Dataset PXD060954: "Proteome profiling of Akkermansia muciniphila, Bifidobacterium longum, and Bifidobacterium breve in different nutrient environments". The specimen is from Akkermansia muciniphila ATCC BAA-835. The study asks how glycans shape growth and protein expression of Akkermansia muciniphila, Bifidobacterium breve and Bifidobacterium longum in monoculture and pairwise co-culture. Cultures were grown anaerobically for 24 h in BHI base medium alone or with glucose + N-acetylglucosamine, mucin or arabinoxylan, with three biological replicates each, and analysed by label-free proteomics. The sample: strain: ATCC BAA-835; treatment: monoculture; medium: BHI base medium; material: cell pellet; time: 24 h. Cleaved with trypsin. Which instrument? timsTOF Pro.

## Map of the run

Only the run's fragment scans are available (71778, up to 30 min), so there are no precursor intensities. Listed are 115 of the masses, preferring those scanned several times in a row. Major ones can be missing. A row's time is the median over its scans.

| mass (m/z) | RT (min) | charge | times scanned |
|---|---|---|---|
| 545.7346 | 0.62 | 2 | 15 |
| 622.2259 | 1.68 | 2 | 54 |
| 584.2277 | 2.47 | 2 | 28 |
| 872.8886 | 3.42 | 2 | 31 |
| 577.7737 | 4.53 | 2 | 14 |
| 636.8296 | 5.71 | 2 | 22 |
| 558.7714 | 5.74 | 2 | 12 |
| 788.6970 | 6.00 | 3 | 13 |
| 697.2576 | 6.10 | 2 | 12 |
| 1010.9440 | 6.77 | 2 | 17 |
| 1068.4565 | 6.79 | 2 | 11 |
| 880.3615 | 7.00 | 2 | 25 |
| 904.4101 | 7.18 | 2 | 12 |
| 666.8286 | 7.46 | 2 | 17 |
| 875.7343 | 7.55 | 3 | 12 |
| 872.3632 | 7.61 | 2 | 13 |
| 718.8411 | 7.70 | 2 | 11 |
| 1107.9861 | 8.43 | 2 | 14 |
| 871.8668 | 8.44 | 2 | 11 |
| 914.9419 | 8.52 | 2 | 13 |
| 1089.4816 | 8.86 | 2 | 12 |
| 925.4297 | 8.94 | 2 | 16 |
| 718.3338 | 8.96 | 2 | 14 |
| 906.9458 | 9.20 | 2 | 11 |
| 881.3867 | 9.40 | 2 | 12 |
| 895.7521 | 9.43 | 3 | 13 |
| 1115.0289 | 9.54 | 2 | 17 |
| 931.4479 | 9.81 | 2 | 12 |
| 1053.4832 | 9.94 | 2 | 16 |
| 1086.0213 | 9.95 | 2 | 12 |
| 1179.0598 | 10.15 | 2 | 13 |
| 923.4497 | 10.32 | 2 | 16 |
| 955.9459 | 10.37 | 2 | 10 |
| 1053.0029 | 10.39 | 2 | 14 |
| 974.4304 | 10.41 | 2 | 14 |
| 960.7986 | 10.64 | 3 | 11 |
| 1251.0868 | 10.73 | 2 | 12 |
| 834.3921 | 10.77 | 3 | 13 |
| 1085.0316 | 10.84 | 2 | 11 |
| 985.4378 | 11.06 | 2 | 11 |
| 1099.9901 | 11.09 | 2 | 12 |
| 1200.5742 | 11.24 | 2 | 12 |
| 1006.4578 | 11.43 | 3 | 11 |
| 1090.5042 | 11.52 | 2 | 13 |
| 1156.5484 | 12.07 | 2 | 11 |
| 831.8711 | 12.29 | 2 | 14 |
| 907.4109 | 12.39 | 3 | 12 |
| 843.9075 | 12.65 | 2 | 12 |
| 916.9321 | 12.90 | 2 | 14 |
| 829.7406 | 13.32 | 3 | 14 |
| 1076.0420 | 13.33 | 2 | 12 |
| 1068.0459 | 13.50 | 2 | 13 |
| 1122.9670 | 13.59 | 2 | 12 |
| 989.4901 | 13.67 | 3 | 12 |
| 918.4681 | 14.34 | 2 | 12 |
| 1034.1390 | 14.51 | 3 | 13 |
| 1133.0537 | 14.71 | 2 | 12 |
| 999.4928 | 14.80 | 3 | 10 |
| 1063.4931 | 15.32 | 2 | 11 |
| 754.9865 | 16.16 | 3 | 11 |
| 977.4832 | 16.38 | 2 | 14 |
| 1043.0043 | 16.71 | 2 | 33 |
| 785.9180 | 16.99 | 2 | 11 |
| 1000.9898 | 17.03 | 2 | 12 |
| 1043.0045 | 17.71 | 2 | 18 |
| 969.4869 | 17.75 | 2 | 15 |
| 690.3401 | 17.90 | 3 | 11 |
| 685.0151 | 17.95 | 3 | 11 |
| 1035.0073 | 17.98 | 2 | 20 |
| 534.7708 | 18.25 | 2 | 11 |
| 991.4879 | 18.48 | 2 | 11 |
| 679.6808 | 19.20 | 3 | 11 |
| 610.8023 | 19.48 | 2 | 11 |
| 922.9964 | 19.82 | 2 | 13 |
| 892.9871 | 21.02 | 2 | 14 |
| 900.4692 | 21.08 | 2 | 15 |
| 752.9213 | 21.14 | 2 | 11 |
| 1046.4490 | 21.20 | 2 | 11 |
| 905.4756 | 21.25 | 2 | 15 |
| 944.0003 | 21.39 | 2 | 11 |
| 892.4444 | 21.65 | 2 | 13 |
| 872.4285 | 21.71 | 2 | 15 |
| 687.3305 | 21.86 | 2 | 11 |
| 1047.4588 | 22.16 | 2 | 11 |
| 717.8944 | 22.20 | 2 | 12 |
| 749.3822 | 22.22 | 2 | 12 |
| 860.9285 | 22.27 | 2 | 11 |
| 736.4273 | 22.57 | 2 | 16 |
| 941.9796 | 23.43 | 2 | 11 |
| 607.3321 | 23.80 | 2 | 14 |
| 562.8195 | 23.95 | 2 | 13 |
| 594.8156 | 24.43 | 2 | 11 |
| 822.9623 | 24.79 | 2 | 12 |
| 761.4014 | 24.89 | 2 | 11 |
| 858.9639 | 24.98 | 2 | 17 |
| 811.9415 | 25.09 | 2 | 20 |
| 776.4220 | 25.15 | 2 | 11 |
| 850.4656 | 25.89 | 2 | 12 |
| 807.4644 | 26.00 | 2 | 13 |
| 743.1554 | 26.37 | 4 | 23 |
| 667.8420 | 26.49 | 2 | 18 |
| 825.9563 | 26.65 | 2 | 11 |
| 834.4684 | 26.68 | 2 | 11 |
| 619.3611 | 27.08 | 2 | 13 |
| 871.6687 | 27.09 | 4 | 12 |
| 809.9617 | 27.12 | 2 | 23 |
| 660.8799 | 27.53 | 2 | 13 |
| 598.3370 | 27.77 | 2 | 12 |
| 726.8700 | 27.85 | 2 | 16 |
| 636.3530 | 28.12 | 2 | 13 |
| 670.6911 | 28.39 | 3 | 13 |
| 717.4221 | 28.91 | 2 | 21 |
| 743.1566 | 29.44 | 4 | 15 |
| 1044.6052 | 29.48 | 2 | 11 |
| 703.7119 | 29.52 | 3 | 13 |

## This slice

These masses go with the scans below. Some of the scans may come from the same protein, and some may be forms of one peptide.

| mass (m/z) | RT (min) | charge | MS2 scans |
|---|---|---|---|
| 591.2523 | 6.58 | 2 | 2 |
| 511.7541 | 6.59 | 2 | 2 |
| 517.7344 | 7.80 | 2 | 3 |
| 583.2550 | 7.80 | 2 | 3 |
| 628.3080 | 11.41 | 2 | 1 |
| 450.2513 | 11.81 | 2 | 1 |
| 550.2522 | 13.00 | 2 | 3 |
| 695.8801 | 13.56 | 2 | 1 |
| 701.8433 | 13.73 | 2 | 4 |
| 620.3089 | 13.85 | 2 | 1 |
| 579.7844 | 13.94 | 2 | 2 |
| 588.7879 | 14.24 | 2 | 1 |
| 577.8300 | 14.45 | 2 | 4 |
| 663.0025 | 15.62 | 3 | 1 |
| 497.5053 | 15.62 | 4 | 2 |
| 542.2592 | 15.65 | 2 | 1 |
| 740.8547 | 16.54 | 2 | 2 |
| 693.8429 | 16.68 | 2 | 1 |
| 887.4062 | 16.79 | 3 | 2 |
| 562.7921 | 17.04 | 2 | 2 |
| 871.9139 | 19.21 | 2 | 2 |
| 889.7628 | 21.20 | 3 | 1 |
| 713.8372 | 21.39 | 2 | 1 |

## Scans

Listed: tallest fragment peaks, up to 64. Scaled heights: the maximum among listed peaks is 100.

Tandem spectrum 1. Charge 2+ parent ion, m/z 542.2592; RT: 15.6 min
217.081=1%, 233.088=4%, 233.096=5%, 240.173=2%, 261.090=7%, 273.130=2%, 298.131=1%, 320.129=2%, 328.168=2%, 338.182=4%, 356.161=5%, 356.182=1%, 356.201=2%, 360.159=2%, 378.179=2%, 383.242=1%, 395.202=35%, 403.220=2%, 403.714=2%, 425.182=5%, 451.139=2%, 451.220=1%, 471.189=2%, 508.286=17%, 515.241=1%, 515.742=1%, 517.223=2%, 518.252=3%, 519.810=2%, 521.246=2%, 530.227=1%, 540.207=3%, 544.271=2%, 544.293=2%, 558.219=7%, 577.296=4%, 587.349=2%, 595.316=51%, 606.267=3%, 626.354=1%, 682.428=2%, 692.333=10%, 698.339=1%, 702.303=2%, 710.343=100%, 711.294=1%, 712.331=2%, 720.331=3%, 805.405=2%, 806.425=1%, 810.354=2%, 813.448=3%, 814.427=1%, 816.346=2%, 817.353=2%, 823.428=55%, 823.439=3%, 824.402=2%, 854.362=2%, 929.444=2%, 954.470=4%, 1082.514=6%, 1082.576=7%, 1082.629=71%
Matches:
- EMLDSLGYR [99%]
From: Glycine dehydrogenase (decarboxylating) (gcvP, B2UNH4)
Peak annotations:
710.343 → y6
823.428 → y7
595.316 → y5
395.202 → y3
508.286 → y4
692.333 → y6-H2O
558.219 → b5-H2O
261.090 → b2
356.161 → b3-H2O
233.096 → a2
954.470 → y8
338.182 → y2
378.179 → y3-NH3
360.159 → int(MLD)
471.189 → b4-H2O

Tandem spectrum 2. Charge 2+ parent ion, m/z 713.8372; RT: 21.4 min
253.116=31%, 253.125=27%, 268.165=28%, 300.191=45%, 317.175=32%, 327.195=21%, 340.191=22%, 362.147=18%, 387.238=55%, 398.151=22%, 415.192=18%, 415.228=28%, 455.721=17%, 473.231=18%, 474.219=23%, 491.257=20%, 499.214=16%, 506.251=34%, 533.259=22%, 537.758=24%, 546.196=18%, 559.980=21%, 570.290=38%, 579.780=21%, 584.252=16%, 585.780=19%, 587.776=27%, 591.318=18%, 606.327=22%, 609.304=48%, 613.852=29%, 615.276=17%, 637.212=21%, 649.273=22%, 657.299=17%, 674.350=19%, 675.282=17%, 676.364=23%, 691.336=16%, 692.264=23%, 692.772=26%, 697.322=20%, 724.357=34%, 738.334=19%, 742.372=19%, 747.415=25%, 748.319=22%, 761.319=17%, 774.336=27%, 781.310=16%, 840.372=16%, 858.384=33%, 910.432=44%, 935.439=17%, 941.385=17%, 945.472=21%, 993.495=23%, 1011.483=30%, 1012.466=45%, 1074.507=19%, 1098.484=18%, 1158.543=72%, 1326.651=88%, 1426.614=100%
Matches:
- NVLENPGWYTAY [65%]
- something else [35%]
From: Glycine dehydrogenase (decarboxylating) (gcvP, B2UNH4), if the peptide is right
Peak annotations:
910.432 → b8
570.290 → b5
724.357 → b7
253.116 → y2
499.214 → y4-H2O

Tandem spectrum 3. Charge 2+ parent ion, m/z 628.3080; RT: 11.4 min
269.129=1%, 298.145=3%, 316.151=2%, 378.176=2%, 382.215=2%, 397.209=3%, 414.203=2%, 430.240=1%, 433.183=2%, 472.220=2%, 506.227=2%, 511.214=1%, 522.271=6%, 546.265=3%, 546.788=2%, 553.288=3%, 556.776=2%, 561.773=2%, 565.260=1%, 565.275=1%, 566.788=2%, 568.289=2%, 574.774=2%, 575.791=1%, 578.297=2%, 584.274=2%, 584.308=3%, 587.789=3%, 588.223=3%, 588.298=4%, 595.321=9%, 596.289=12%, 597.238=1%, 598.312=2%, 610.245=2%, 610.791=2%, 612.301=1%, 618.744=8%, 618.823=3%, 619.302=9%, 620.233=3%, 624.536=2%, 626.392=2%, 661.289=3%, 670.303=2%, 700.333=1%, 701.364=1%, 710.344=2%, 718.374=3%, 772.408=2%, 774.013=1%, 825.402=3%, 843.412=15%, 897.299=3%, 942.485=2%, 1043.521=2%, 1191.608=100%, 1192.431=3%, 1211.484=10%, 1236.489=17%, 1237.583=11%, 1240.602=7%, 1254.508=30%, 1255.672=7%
Compared with scan 1, the neutral mass is about 172.10 Da heavier. Shared peaks include that scan's y5 and y6. Moved by the same mass: scan 1's b2 to 433.183 (b3 here).
Matches:
- REM[Oxidation]LDSLGYR [90%]
From: Glycine dehydrogenase (decarboxylating) (gcvP, B2UNH4)
Peak annotations:
843.412 → b7-H2O
595.321 → y5
619.302 → parent-H2O 2+
661.289 → b5
546.265 → b4
710.344 → y6
578.297 → y5-NH3
378.176 → y3-NH3
433.183 → b3
269.129 → b2-NH3

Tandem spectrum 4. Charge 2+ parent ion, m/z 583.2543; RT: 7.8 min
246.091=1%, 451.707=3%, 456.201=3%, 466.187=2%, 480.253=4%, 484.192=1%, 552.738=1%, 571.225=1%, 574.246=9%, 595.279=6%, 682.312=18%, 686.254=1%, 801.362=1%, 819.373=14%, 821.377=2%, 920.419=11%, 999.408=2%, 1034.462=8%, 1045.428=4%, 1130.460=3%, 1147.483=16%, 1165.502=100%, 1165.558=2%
Matches:
- MNTHSDFASR [99%]
From: Glycine dehydrogenase (decarboxylating) (gcvP, B2UNH4)
Peak annotations:
1165.502 → parent
682.312 → y6
819.373 → y7
920.419 → y8
574.246 → parent-H2O 2+
1034.462 → y9
595.279 → y5
480.253 → y4
456.201 → a4
451.707 → y8-H2O 2+
466.187 → b4-H2O
571.225 → b5
686.254 → b6
801.362 → y7-H2O
484.192 → b4
246.091 → b2

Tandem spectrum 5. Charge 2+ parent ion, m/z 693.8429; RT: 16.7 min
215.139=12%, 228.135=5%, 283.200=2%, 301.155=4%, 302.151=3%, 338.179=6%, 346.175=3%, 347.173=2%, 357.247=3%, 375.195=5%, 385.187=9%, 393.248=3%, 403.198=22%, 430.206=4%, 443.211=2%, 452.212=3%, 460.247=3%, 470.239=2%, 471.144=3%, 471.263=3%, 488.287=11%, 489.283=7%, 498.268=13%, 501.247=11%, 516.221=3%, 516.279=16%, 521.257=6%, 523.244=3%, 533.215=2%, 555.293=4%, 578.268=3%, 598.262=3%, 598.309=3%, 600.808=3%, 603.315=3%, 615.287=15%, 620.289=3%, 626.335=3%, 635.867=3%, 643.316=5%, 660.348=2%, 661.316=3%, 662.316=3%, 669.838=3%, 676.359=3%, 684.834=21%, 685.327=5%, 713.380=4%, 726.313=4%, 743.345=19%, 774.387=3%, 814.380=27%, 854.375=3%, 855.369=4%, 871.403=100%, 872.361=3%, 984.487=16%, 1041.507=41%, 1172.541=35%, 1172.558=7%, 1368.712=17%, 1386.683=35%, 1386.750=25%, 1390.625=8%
Matches:
- TLMGIGAQNYYR [99%]
From: Glycosyl hydrolase family 98 putative carbohydrate-binding module domain-containing protein (Amuc_0026, B2UL84)
Peak annotations:
871.403 → y7
1041.507 → y9
1386.683 → parent
814.380 → y6
403.198 → b4
684.834 → parent-H2O 2+
743.345 → y5
516.279 → b5
984.487 → y8
615.287 → y4
498.268 → b5-H2O
215.139 → b2
501.247 → y3
488.287 → a5
385.187 → b4-H2O
1172.558 → y10
521.257 → y9 2+
338.179 → y2
228.135 → int(GIG)
643.316 → y11 2+
685.327 → parent-NH3 2+
555.293 → b6-H2O
726.313 → y5-NH3
578.268 → y10-NH3 2+
302.151 → int(LMG)
626.335 → b7-H2O
346.175 → b3
598.262 → y4-NH3
854.375 → y7-NH3

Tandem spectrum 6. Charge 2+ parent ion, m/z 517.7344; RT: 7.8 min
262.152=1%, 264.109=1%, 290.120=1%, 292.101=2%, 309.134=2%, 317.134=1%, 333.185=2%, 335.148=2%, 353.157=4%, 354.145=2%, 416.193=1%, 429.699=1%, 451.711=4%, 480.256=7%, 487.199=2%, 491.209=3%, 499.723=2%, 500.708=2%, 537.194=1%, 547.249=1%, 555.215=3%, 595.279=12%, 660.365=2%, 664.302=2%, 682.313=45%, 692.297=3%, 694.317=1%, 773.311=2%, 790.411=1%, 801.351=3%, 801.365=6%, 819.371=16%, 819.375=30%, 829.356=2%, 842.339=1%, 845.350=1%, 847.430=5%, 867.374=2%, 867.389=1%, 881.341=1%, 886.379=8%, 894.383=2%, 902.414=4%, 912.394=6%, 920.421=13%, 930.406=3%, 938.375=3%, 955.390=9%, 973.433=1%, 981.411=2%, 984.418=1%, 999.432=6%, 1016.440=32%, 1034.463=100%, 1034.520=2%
Compared with scan 4, the neutral mass is about 131.04 Da lighter. The peaks in common include that scan's y4, y5, y6, y7 and y8. Shifted by that mass: scan 4's b4 to 353.157 (b3 here), b6 to 555.215 (b5 here).
Matches:
- NTHSDFASR [99%]
From: Glycine dehydrogenase (decarboxylating) (gcvP, B2UNH4)
Peak annotations:
1034.463 → parent
682.313 → y6
819.375 → y7
920.421 → y8
595.279 → y5
480.256 → y4
801.365 → y7-H2O
451.711 → y8-H2O 2+
902.414 → y8-H2O
353.157 → b3
555.215 → b5
664.302 → y6-H2O
335.148 → b3-H2O
773.311 → b7
333.185 → y3
262.152 → y2
842.339 → b8-H2O

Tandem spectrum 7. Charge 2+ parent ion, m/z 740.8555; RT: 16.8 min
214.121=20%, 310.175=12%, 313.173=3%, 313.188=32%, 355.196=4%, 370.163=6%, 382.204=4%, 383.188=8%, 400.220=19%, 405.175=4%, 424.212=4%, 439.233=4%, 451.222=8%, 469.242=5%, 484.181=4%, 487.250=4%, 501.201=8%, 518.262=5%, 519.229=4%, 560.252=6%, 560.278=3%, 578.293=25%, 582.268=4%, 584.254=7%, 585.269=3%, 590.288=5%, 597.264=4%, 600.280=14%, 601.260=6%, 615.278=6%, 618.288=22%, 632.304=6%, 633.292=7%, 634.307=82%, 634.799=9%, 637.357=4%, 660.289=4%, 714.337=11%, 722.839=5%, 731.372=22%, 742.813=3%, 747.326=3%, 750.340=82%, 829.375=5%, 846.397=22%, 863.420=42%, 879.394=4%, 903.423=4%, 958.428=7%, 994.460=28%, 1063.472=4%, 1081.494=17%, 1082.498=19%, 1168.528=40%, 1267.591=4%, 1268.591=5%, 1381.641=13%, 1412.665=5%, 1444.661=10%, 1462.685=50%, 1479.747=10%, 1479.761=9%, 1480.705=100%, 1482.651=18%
Matches:
- VNVSSMLDGPGNYK [99%]
From: Glycosyl hydrolase family 98 putative carbohydrate-binding module domain-containing protein (Amuc_0026, B2UL84)
Peak annotations:
1480.705 → parent
750.340 → y7
634.307 → y12 2+
863.420 → y8
1168.528 → y11
313.188 → b3
994.460 → y9
578.293 → y5
731.372 → b7
618.288 → b6
846.397 → b8
214.121 → b2
400.220 → b4
1082.498 → y10 13C
1081.494 → y10
600.280 → b6-H2O
1381.641 → y13
310.175 → y2
714.337 → b7-NH3
383.188 → b4-NH3
601.260 → b6-NH3
829.375 → b8-NH3
469.242 → b5-H2O
1268.591 → y12 13C
903.423 → b9
487.250 → b5
424.212 → y3
1063.472 → y10-H2O
382.204 → b4-H2O
1267.591 → y12

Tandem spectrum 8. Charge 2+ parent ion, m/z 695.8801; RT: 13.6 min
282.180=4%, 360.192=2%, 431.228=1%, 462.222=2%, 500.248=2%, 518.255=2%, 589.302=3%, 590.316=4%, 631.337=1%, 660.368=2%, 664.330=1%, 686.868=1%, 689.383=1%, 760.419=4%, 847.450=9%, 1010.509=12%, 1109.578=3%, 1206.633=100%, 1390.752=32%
Matches:
- ALPVYSAVKDEAK [99%]
From: Glycosyl hydrolase family 98 putative carbohydrate-binding module domain-containing protein (Amuc_0026, B2UL84)
Peak annotations:
1206.633 → y11
1390.752 → parent
1010.509 → y9
847.450 → y8
760.419 → y7
590.316 → y5
282.180 → b3
1109.578 → y10
660.368 → y12 2+
360.192 → int(PVY)
462.222 → y4
689.383 → y6
686.868 → parent-H2O 2+
631.337 → b6

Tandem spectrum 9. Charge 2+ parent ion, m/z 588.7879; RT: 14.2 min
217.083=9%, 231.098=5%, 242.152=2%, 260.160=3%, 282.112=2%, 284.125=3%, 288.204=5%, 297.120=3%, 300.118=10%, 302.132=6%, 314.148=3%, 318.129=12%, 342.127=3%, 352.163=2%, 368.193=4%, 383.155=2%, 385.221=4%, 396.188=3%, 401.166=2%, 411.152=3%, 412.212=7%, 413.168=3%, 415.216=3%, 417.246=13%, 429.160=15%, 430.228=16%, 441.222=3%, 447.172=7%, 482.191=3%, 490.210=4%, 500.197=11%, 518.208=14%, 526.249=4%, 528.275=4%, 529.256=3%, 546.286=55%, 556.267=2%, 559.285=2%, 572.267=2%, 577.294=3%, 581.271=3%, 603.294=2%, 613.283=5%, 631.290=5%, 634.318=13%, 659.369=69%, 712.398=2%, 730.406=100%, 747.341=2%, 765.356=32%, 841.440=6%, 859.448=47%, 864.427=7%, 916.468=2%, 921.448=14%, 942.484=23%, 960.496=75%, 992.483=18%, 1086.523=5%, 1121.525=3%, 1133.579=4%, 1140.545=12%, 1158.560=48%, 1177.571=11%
Matches:
- SETEALEELR [99%]
From: Glycine dehydrogenase (decarboxylating) (gcvP, B2UNH4)
Peak annotations:
730.406 → y6
960.496 → y8
659.369 → y5
546.286 → y4
859.448 → y7
942.484 → y8-H2O
430.228 → y7 2+
429.160 → b4-H2O
518.208 → b5
417.246 → y3
318.129 → b3
500.197 → b5-H2O
300.118 → b3-H2O
217.083 → b2
447.172 → b4
841.440 → y7-H2O
302.132 → int(TEA)
613.283 → b6-H2O
288.204 → y2
631.290 → b6
231.098 → int(ET)
528.275 → y4-H2O
490.210 → a5
529.256 → y4-NH3
415.216 → int(TEAL)
284.125 → int(TEA-H2O)
603.294 → a6
712.398 → y6-H2O

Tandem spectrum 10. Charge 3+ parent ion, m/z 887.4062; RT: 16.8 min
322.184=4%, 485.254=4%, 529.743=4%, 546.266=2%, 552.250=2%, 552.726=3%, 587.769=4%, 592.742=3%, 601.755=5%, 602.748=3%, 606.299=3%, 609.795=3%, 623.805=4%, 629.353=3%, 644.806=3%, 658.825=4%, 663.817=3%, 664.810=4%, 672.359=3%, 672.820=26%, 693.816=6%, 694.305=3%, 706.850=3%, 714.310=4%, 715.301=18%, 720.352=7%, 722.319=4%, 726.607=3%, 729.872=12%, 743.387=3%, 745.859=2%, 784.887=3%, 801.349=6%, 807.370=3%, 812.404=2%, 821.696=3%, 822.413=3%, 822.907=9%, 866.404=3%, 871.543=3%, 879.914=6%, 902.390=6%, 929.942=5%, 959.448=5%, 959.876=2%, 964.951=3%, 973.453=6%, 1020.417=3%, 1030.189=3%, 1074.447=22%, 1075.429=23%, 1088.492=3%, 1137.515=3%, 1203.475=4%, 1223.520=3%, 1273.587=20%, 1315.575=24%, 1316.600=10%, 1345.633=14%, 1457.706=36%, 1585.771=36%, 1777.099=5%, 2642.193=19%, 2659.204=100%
Matches: no reliable match
Several fragments fit a peptide of similar m/z: VVAQHNYM[Oxidation]SGLGALQGDTSNDYFR, 3+, precursor 887.08. Ions: y3 485.254, y6 801.349, b7 812.404, y9 1074.447, b15 1585.771

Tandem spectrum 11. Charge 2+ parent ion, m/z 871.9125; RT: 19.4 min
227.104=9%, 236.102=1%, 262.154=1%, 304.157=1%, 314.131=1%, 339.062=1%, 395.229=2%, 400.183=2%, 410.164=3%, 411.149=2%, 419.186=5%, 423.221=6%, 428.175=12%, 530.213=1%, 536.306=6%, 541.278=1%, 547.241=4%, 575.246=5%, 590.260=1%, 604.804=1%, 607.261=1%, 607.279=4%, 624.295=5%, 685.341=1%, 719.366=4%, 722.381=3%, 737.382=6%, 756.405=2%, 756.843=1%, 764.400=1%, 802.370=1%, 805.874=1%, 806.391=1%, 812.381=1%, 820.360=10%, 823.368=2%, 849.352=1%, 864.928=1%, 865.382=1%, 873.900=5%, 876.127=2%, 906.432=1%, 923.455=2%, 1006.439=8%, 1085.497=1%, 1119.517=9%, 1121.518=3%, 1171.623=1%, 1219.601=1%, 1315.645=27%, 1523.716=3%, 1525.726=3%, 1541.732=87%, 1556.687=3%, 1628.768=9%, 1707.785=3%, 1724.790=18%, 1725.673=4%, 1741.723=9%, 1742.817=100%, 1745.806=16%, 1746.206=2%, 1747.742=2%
Matches:
- NSPEPVLWC[Carbamidomethyl]IQDER [99%]
From: Glycosyl hydrolase family 98 putative carbohydrate-binding module domain-containing protein (Amuc_0026, B2UL84)
Peak annotations:
1742.817 → parent
1541.732 → y12
1315.645 → y10
428.175 → b4
820.360 → y6
1628.768 → y13
1119.517 → y8
227.104 → int(PE)
1006.439 → y7
423.221 → int(PEPV)
536.306 → int(PEPVL)
737.382 → b7
624.295 → b6
419.186 → y3
547.241 → y4
719.366 → b7-H2O
607.279 → b6-NH3
1523.716 → y12-H2O
410.164 → b4-H2O
722.381 → int(PEPVLW)
923.455 → b8
400.183 → a4
411.149 → b4-NH3
906.432 → b8-NH3
314.131 → int(SPE)
805.874 → y13-H2O 2+
530.213 → y4-NH3
304.157 → y2

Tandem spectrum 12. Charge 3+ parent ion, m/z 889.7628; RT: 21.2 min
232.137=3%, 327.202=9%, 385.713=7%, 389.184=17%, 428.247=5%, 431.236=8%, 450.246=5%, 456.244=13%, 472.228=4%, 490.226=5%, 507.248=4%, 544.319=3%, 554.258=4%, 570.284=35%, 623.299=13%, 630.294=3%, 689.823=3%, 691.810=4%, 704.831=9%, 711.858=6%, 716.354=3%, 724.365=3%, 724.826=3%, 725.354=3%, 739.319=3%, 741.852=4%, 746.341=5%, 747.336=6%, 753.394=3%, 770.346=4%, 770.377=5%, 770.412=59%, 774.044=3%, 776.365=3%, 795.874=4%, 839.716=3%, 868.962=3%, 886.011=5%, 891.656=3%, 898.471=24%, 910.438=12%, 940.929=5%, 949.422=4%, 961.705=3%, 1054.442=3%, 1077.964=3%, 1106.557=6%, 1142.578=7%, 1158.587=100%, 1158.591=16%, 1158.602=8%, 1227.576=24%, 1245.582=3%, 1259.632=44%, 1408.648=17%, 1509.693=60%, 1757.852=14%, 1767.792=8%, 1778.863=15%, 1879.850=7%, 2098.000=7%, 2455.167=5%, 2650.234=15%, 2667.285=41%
Matches:
- NVLENPGWYTAYTPYQPEIAQGR [99%]
From: Glycine dehydrogenase (decarboxylating) (gcvP, B2UNH4)
Peak annotations:
1509.693 → b13
770.412 → y7
1259.632 → y11
2667.285 → parent
570.284 → b5
898.471 → y8
1227.576 → y21 2+
1408.648 → b12
389.184 → int(PYQ)
1158.591 → y10
1757.852 → y15
456.244 → b4
910.438 → b8
327.202 → b3
431.236 → y4
2098.000 → y18
1879.850 → b16-H2O
385.713 → y7 2+
711.858 → y12 2+
490.226 → int(TPYQ)
428.247 → a4
753.394 → y7-NH3
1245.582 → b11
724.365 → b7
544.319 → y5
232.137 → y2

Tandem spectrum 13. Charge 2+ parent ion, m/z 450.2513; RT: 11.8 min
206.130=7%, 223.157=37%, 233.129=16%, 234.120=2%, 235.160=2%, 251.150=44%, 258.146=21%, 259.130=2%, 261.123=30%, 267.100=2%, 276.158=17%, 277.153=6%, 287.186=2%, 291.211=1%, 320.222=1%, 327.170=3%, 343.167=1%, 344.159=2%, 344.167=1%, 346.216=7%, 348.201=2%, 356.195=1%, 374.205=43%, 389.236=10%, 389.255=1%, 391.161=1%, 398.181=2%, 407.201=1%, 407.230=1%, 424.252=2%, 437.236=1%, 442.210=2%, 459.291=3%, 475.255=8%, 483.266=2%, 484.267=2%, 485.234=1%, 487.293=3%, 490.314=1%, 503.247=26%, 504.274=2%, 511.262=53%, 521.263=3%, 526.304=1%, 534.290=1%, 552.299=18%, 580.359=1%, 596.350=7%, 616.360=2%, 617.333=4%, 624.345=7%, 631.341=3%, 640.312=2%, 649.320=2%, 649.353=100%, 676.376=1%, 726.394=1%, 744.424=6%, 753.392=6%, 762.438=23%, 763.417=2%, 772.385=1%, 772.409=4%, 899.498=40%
Matches:
- HLPYIEK [99%]
From: Glycosyl hydrolase family 98 putative carbohydrate-binding module domain-containing protein (Amuc_0026, B2UL84)
Peak annotations:
649.353 → y5
511.262 → b4
251.150 → b2
374.205 → int(LPY)
899.498 → parent
223.157 → a2
261.123 → int(PY)
503.247 → int(PYIE)
762.438 → y6
258.146 → y2-H2O
552.299 → y4
276.158 → y2
233.129 → int(PY-CO)
389.236 → y3
596.350 → a5
624.345 → b5
753.392 → b6
744.424 → y6-H2O
277.153 → int(YI)
631.341 → y5-H2O
348.201 → b3
259.130 → y2-NH3
483.266 → a4
534.290 → y4-H2O

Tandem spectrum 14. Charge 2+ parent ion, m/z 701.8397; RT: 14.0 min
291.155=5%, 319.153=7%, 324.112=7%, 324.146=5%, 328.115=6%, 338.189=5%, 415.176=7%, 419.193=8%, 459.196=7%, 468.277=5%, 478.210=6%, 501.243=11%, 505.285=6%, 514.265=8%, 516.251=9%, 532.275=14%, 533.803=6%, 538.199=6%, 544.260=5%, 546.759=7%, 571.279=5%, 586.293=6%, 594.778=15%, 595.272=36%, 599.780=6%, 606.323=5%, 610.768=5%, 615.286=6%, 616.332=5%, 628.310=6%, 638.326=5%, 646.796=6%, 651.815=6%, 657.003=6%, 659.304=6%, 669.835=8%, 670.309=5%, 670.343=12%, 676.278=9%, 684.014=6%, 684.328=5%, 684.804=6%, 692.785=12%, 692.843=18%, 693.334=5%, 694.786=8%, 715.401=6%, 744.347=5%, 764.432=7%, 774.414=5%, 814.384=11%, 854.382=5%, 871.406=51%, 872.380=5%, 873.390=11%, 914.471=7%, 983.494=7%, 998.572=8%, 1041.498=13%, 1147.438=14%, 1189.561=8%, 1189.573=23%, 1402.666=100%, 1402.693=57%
Against scan 5, the neutral mass is about 15.99 Da heavier. The peaks in common include that scan's y3, y4, y6, y7 and y9. Shifted by that mass: that scan's b4 to 419.193, b5 to 532.275.
Matches:
- TLM[Oxidation]GIGAQNYYR [99%]
From: Glycosyl hydrolase family 98 putative carbohydrate-binding module domain-containing protein (Amuc_0026, B2UL84)
Peak annotations:
1402.666 → parent
871.406 → y7
692.843 → parent-H2O 2+
594.778 → y10 2+
532.275 → b5
1041.498 → y9
501.243 → y3
814.384 → y6
514.265 → b5-H2O
419.193 → b4
615.286 → y4
854.382 → y7-NH3
468.277 → b5-CH4SO
693.334 → parent-NH3 2+
338.189 → y2

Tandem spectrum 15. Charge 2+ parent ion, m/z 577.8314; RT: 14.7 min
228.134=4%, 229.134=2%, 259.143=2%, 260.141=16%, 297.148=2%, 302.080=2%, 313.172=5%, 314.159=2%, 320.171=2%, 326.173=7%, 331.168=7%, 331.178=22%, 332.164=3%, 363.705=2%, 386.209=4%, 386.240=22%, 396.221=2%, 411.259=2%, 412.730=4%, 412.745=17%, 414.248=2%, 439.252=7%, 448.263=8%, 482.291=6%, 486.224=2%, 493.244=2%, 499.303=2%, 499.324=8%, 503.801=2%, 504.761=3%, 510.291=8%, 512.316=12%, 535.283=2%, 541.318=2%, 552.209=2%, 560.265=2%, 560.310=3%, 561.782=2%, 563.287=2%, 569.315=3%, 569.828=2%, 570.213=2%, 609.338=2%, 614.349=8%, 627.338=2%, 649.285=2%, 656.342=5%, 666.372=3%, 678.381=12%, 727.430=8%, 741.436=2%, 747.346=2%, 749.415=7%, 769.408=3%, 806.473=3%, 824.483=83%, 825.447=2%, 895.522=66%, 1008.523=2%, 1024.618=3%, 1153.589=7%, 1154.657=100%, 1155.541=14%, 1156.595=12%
Matches:
- MKAPLDLPAAK [99%]
From: Glycine dehydrogenase (decarboxylating) (gcvP, B2UNH4)
Peak annotations:
1154.657 → parent
824.483 → y8
895.522 → y9
386.240 → y4
331.178 → b3
412.745 → y8 2+
260.141 → b2
512.316 → y10 2+
499.324 → y5
448.263 → y9 2+
727.430 → y7
614.349 → y6
439.252 → int(PLDL)
482.291 → y5-NH3
656.342 → b6
313.172 → b3-H2O
569.315 → parent-NH3 2+
806.473 → y8-H2O
503.801 → y10-NH3 2+
314.159 → b3-NH3
541.318 → b5

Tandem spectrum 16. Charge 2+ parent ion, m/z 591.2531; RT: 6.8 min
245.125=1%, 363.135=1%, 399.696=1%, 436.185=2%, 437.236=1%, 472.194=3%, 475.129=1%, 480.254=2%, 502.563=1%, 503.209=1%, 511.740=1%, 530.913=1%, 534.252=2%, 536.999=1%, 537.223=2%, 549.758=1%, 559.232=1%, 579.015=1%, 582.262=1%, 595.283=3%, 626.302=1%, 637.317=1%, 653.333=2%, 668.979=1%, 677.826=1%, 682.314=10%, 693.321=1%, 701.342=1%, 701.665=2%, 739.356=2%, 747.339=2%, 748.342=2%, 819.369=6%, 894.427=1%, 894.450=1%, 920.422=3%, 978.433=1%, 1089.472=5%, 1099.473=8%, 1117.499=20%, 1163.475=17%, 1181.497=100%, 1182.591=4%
Relative to scan 4, this peptide measures about 16.00 Da heavier. Recurring here: scan 4's y4, y5, y6, y7 and y8.
Matches:
- M[Oxidation]NTHSDFASR [90%]
From: Glycine dehydrogenase (decarboxylating) (gcvP, B2UNH4)
Peak annotations:
1181.497 → parent
682.314 → y6
819.369 → y7
920.422 → y8
595.283 → y5
480.254 → y4
363.135 → b3
245.125 → y2-NH3

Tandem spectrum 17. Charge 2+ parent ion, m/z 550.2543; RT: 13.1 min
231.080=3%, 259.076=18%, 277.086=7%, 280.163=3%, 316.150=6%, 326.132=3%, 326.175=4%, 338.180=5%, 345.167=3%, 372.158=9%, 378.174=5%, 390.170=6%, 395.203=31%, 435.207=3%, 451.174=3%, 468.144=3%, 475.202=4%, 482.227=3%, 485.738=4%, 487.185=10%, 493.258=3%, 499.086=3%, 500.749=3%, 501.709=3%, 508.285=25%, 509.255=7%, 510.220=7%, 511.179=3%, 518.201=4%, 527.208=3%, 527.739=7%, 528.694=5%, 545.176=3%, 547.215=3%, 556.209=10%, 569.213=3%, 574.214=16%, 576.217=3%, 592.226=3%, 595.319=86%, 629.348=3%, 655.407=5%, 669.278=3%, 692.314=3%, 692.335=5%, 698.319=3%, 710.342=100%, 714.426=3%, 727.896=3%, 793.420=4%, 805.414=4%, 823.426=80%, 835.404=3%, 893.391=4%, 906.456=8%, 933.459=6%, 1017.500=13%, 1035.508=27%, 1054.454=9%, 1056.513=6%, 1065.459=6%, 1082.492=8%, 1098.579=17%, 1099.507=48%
Relative to scan 1, the neutral mass is about 15.99 Da heavier. Shared peaks include scan 1's y2, y3, y4, y5, y6 and y7. Shifted by that mass: scan 1's b2 to 277.086.
Matches:
- EM[Oxidation]LDSLGYR [99%]
From: Glycine dehydrogenase (decarboxylating) (gcvP, B2UNH4)
Peak annotations:
710.342 → y6
595.319 → y5
823.426 → y7
1099.507 → parent
395.203 → y3
508.285 → y4
259.076 → b2-H2O
574.214 → b5-H2O
487.185 → b4-H2O
372.158 → b3-H2O
277.086 → b2
390.170 → b3
316.150 → int(LDS)
338.180 → y2
378.174 → y3-NH3
692.335 → y6-H2O
485.738 → y8 2+
805.414 → y7-H2O
592.226 → b5

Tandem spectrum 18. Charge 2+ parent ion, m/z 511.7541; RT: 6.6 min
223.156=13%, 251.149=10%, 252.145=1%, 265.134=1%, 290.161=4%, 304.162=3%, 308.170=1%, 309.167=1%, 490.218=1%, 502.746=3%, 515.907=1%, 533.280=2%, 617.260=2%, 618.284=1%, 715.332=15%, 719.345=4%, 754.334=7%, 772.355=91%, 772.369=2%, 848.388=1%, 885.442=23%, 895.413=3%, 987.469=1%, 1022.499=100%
Matches:
- HIGPQGEER [99%]
From: Glycine dehydrogenase (decarboxylating) (gcvP, B2UNH4)
Peak annotations:
1022.499 → parent
772.355 → y7
885.442 → y8
715.332 → y6
223.156 → a2
251.149 → b2
719.345 → b7
290.161 → b3-H2O
502.746 → parent-H2O 2+
304.162 → y2
533.280 → b5
848.388 → b8
308.170 → b3
618.284 → y5
490.218 → y4

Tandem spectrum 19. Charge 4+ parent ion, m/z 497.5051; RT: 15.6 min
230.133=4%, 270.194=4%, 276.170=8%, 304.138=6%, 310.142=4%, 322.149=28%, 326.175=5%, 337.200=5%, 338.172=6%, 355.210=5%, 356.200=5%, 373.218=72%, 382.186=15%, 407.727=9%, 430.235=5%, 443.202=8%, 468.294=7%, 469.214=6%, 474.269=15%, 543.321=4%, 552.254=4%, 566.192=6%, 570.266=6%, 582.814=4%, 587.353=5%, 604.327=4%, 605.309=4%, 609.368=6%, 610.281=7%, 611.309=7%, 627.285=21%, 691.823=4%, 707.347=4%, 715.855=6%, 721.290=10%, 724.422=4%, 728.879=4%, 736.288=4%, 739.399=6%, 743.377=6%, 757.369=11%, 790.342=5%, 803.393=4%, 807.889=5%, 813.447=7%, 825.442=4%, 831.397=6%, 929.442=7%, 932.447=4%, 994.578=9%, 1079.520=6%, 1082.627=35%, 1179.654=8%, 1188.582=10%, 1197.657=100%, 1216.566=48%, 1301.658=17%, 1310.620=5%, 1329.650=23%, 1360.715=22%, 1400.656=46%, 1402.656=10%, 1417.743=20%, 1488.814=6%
Matches:
- SPHFTGYDLRPELTPTR [99%]
From: Glycosyl hydrolase family 98 putative carbohydrate-binding module domain-containing protein (Amuc_0026, B2UL84)
Peak annotations:
1197.657 → y10
373.218 → y3
1400.656 → b12
1082.627 → y9
322.149 → b3
1360.715 → y11
627.285 → b6
1417.743 → y12
382.186 → int(PHF)
474.269 → y4
757.369 → b13 2+
276.170 → y2
443.202 → int(HFTG)
1179.654 → y10-H2O
813.447 → y7
469.214 → b4
570.266 → b5
304.138 → b3-H2O
790.342 → b7
587.353 → y5
807.889 → b14 2+
355.210 → y3-H2O
691.823 → b12-H2O 2+
270.194 → int(LR)
552.254 → b5-H2O

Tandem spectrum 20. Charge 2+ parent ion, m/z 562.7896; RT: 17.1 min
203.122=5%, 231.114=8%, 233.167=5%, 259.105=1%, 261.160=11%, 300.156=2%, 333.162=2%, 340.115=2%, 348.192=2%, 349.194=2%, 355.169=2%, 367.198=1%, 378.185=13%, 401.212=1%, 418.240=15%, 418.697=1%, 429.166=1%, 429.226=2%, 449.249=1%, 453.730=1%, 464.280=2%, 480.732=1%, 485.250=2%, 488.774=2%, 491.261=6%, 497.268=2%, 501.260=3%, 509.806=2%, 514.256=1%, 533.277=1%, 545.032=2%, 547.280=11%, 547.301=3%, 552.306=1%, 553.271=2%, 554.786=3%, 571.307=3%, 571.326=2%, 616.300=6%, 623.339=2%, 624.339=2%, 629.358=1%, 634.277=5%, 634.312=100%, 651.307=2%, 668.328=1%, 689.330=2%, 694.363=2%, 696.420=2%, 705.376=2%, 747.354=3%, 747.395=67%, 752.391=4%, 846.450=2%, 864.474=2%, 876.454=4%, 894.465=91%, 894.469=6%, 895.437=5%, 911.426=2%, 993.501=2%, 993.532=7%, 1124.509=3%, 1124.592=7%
Matches:
- MVFLSEGVSR [99%]
From: Glycosyl hydrolase family 98 putative carbohydrate-binding module domain-containing protein (Amuc_0026, B2UL84)
Peak annotations:
634.312 → y6
747.395 → y7
418.240 → y4
378.185 → b3
547.280 → y5
261.160 → int(FL)
231.114 → b2
993.532 → y9
894.469 → y8
616.300 → y6-H2O
491.261 → b4
203.122 → a2
876.454 → y8-H2O
689.330 → b6-H2O
497.268 → y9 2+
348.192 → int(FLS)
401.212 → y4-NH3

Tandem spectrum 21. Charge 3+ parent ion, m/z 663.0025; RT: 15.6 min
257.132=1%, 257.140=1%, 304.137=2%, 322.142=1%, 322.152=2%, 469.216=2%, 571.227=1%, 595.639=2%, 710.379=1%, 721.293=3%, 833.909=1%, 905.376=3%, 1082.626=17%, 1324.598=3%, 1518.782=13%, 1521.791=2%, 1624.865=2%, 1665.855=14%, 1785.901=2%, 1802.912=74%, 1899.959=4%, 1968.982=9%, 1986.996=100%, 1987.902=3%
The same neutral mass as scan 19, at another charge and at about the same time. The peaks in common include that scan's b3, b4 and y9.
Matches:
- SPHFTGYDLRPELTPTR [90%]
From: Glycosyl hydrolase family 98 putative carbohydrate-binding module domain-containing protein (Amuc_0026, B2UL84)
Peak annotations:
1986.996 → parent
1802.912 → y15
1082.626 → y9
1665.855 → y14
1518.782 → y13
1899.959 → y16
905.376 → b8
1785.901 → y15-NH3
322.152 → b3
469.216 → b4
304.137 → b3-H2O

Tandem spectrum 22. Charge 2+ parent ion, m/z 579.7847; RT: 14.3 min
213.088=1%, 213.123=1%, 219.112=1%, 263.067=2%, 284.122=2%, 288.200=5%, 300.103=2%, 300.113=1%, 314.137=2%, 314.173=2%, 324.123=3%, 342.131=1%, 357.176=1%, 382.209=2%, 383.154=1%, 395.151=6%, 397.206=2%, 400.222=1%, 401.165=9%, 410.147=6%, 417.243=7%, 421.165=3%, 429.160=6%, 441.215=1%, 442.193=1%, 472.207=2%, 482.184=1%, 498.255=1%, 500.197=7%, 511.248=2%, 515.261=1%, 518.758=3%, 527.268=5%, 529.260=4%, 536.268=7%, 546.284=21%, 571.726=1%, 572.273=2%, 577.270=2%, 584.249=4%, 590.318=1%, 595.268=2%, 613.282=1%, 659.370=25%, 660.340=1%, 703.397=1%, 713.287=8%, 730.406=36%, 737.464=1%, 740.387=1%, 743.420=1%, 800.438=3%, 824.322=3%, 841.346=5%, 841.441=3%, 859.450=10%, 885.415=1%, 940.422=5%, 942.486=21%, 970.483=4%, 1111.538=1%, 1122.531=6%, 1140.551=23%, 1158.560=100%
Relative to scan 9, the neutral mass is about 18.01 Da lighter. Recurring here: that scan's y2, y3, y4, y5, y6 and y7. Shifted by that mass: that scan's b4 to 429.160, b5 to 500.197, b6 to 613.282, y8 to 942.486.
Matches:
- SET[Dehydrated]EALEELR [85%]
- something else [15%]
From: Glycine dehydrogenase (decarboxylating) (gcvP, B2UNH4)
Peak annotations:
1158.560 → parent
730.406 → y6
659.370 → y5
546.284 → y4
942.486 → y8
859.450 → y7
401.165 → a4
417.243 → y3
500.197 → b5
536.268 → y9 2+
429.160 → b4
527.268 → y9-H2O 2+
288.200 → y2
529.260 → y4-NH3
841.441 → y7-H2O
284.122 → int(T[Dehydrated]EA)
314.173 → int(EAL)
595.268 → b6-H2O
397.206 → int(T[Dehydrated]EAL)
342.131 → int(ET[Dehydrated]E)
482.184 → b5-H2O
613.282 → b6
213.088 → int(ET[Dehydrated])
400.222 → y3-NH3

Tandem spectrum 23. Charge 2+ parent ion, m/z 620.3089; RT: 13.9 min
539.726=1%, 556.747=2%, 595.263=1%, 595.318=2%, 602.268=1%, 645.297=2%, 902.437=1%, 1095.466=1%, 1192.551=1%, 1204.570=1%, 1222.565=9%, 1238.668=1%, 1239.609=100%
Matches:
- REMLDSLGYR [60%]
- something else [40%]
From: Glycine dehydrogenase (decarboxylating) (gcvP, B2UNH4), if the peptide is right
Peak annotations:
1239.609 → parent
595.318 → y5
645.297 → b5
902.437 → b8

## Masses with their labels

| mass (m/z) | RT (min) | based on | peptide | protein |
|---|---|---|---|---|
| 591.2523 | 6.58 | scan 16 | M[Oxidation]NTHSDFASR | gcvP |
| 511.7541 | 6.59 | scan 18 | HIGPQGEER | gcvP |
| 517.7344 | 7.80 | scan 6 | NTHSDFASR | gcvP |
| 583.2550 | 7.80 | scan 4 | MNTHSDFASR | gcvP |
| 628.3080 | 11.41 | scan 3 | REM[Oxidation]LDSLGYR | gcvP |
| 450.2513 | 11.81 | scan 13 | HLPYIEK | Glycosyl hydrolase family 98 putative carbohydrate-binding module domain-containing protein (B2UL84) |
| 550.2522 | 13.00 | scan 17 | EM[Oxidation]LDSLGYR | gcvP |
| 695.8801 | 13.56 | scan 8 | ALPVYSAVKDEAK | Glycosyl hydrolase family 98 putative carbohydrate-binding module domain-containing protein (B2UL84) |
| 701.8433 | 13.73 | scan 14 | TLM[Oxidation]GIGAQNYYR | Glycosyl hydrolase family 98 putative carbohydrate-binding module domain-containing protein (B2UL84) |
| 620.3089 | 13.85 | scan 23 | REMLDSLGYR (uncertain) | gcvP, if the peptide is right |
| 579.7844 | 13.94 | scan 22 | SET[Dehydrated]EALEELR | gcvP |
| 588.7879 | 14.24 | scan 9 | SETEALEELR | gcvP |
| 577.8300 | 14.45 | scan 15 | MKAPLDLPAAK | gcvP |
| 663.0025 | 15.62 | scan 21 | SPHFTGYDLRPELTPTR | Glycosyl hydrolase family 98 putative carbohydrate-binding module domain-containing protein (B2UL84) |
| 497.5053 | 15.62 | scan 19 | SPHFTGYDLRPELTPTR | Glycosyl hydrolase family 98 putative carbohydrate-binding module domain-containing protein (B2UL84) |
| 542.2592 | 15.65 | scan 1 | EMLDSLGYR | gcvP |
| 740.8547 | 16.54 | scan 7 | VNVSSMLDGPGNYK | Glycosyl hydrolase family 98 putative carbohydrate-binding module domain-containing protein (B2UL84) |
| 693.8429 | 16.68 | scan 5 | TLMGIGAQNYYR | Glycosyl hydrolase family 98 putative carbohydrate-binding module domain-containing protein (B2UL84) |
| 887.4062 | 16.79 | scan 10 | no label | - |
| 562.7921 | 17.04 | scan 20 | MVFLSEGVSR | Glycosyl hydrolase family 98 putative carbohydrate-binding module domain-containing protein (B2UL84) |
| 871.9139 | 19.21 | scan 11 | NSPEPVLWC[Carbamidomethyl]IQDER | Glycosyl hydrolase family 98 putative carbohydrate-binding module domain-containing protein (B2UL84) |
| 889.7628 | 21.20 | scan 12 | NVLENPGWYTAYTPYQPEIAQGR | gcvP |
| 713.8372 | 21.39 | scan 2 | NVLENPGWYTAY (uncertain) | gcvP, if the peptide is right |

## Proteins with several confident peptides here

- Scans 1, 3, 4, 6, 9, 12, 15, 16, 17, 18 and 22: 8 peptides of Glycine dehydrogenase (decarboxylating) (gcvP, B2UNH4). These scans cover residues 1-29, 45-65 and 94-116 of its 948 residues. Scans 2 and 23 may belong here too.
- Scans 5, 7, 8, 11, 13, 14, 19, 20 and 21: 7 peptides of Glycosyl hydrolase family 98 putative carbohydrate-binding module domain-containing protein (Amuc_0026, B2UL84). These scans cover residues 25-37, 69-82, 114-123, 203-209, 281-292 and 302-332 of its 405 residues.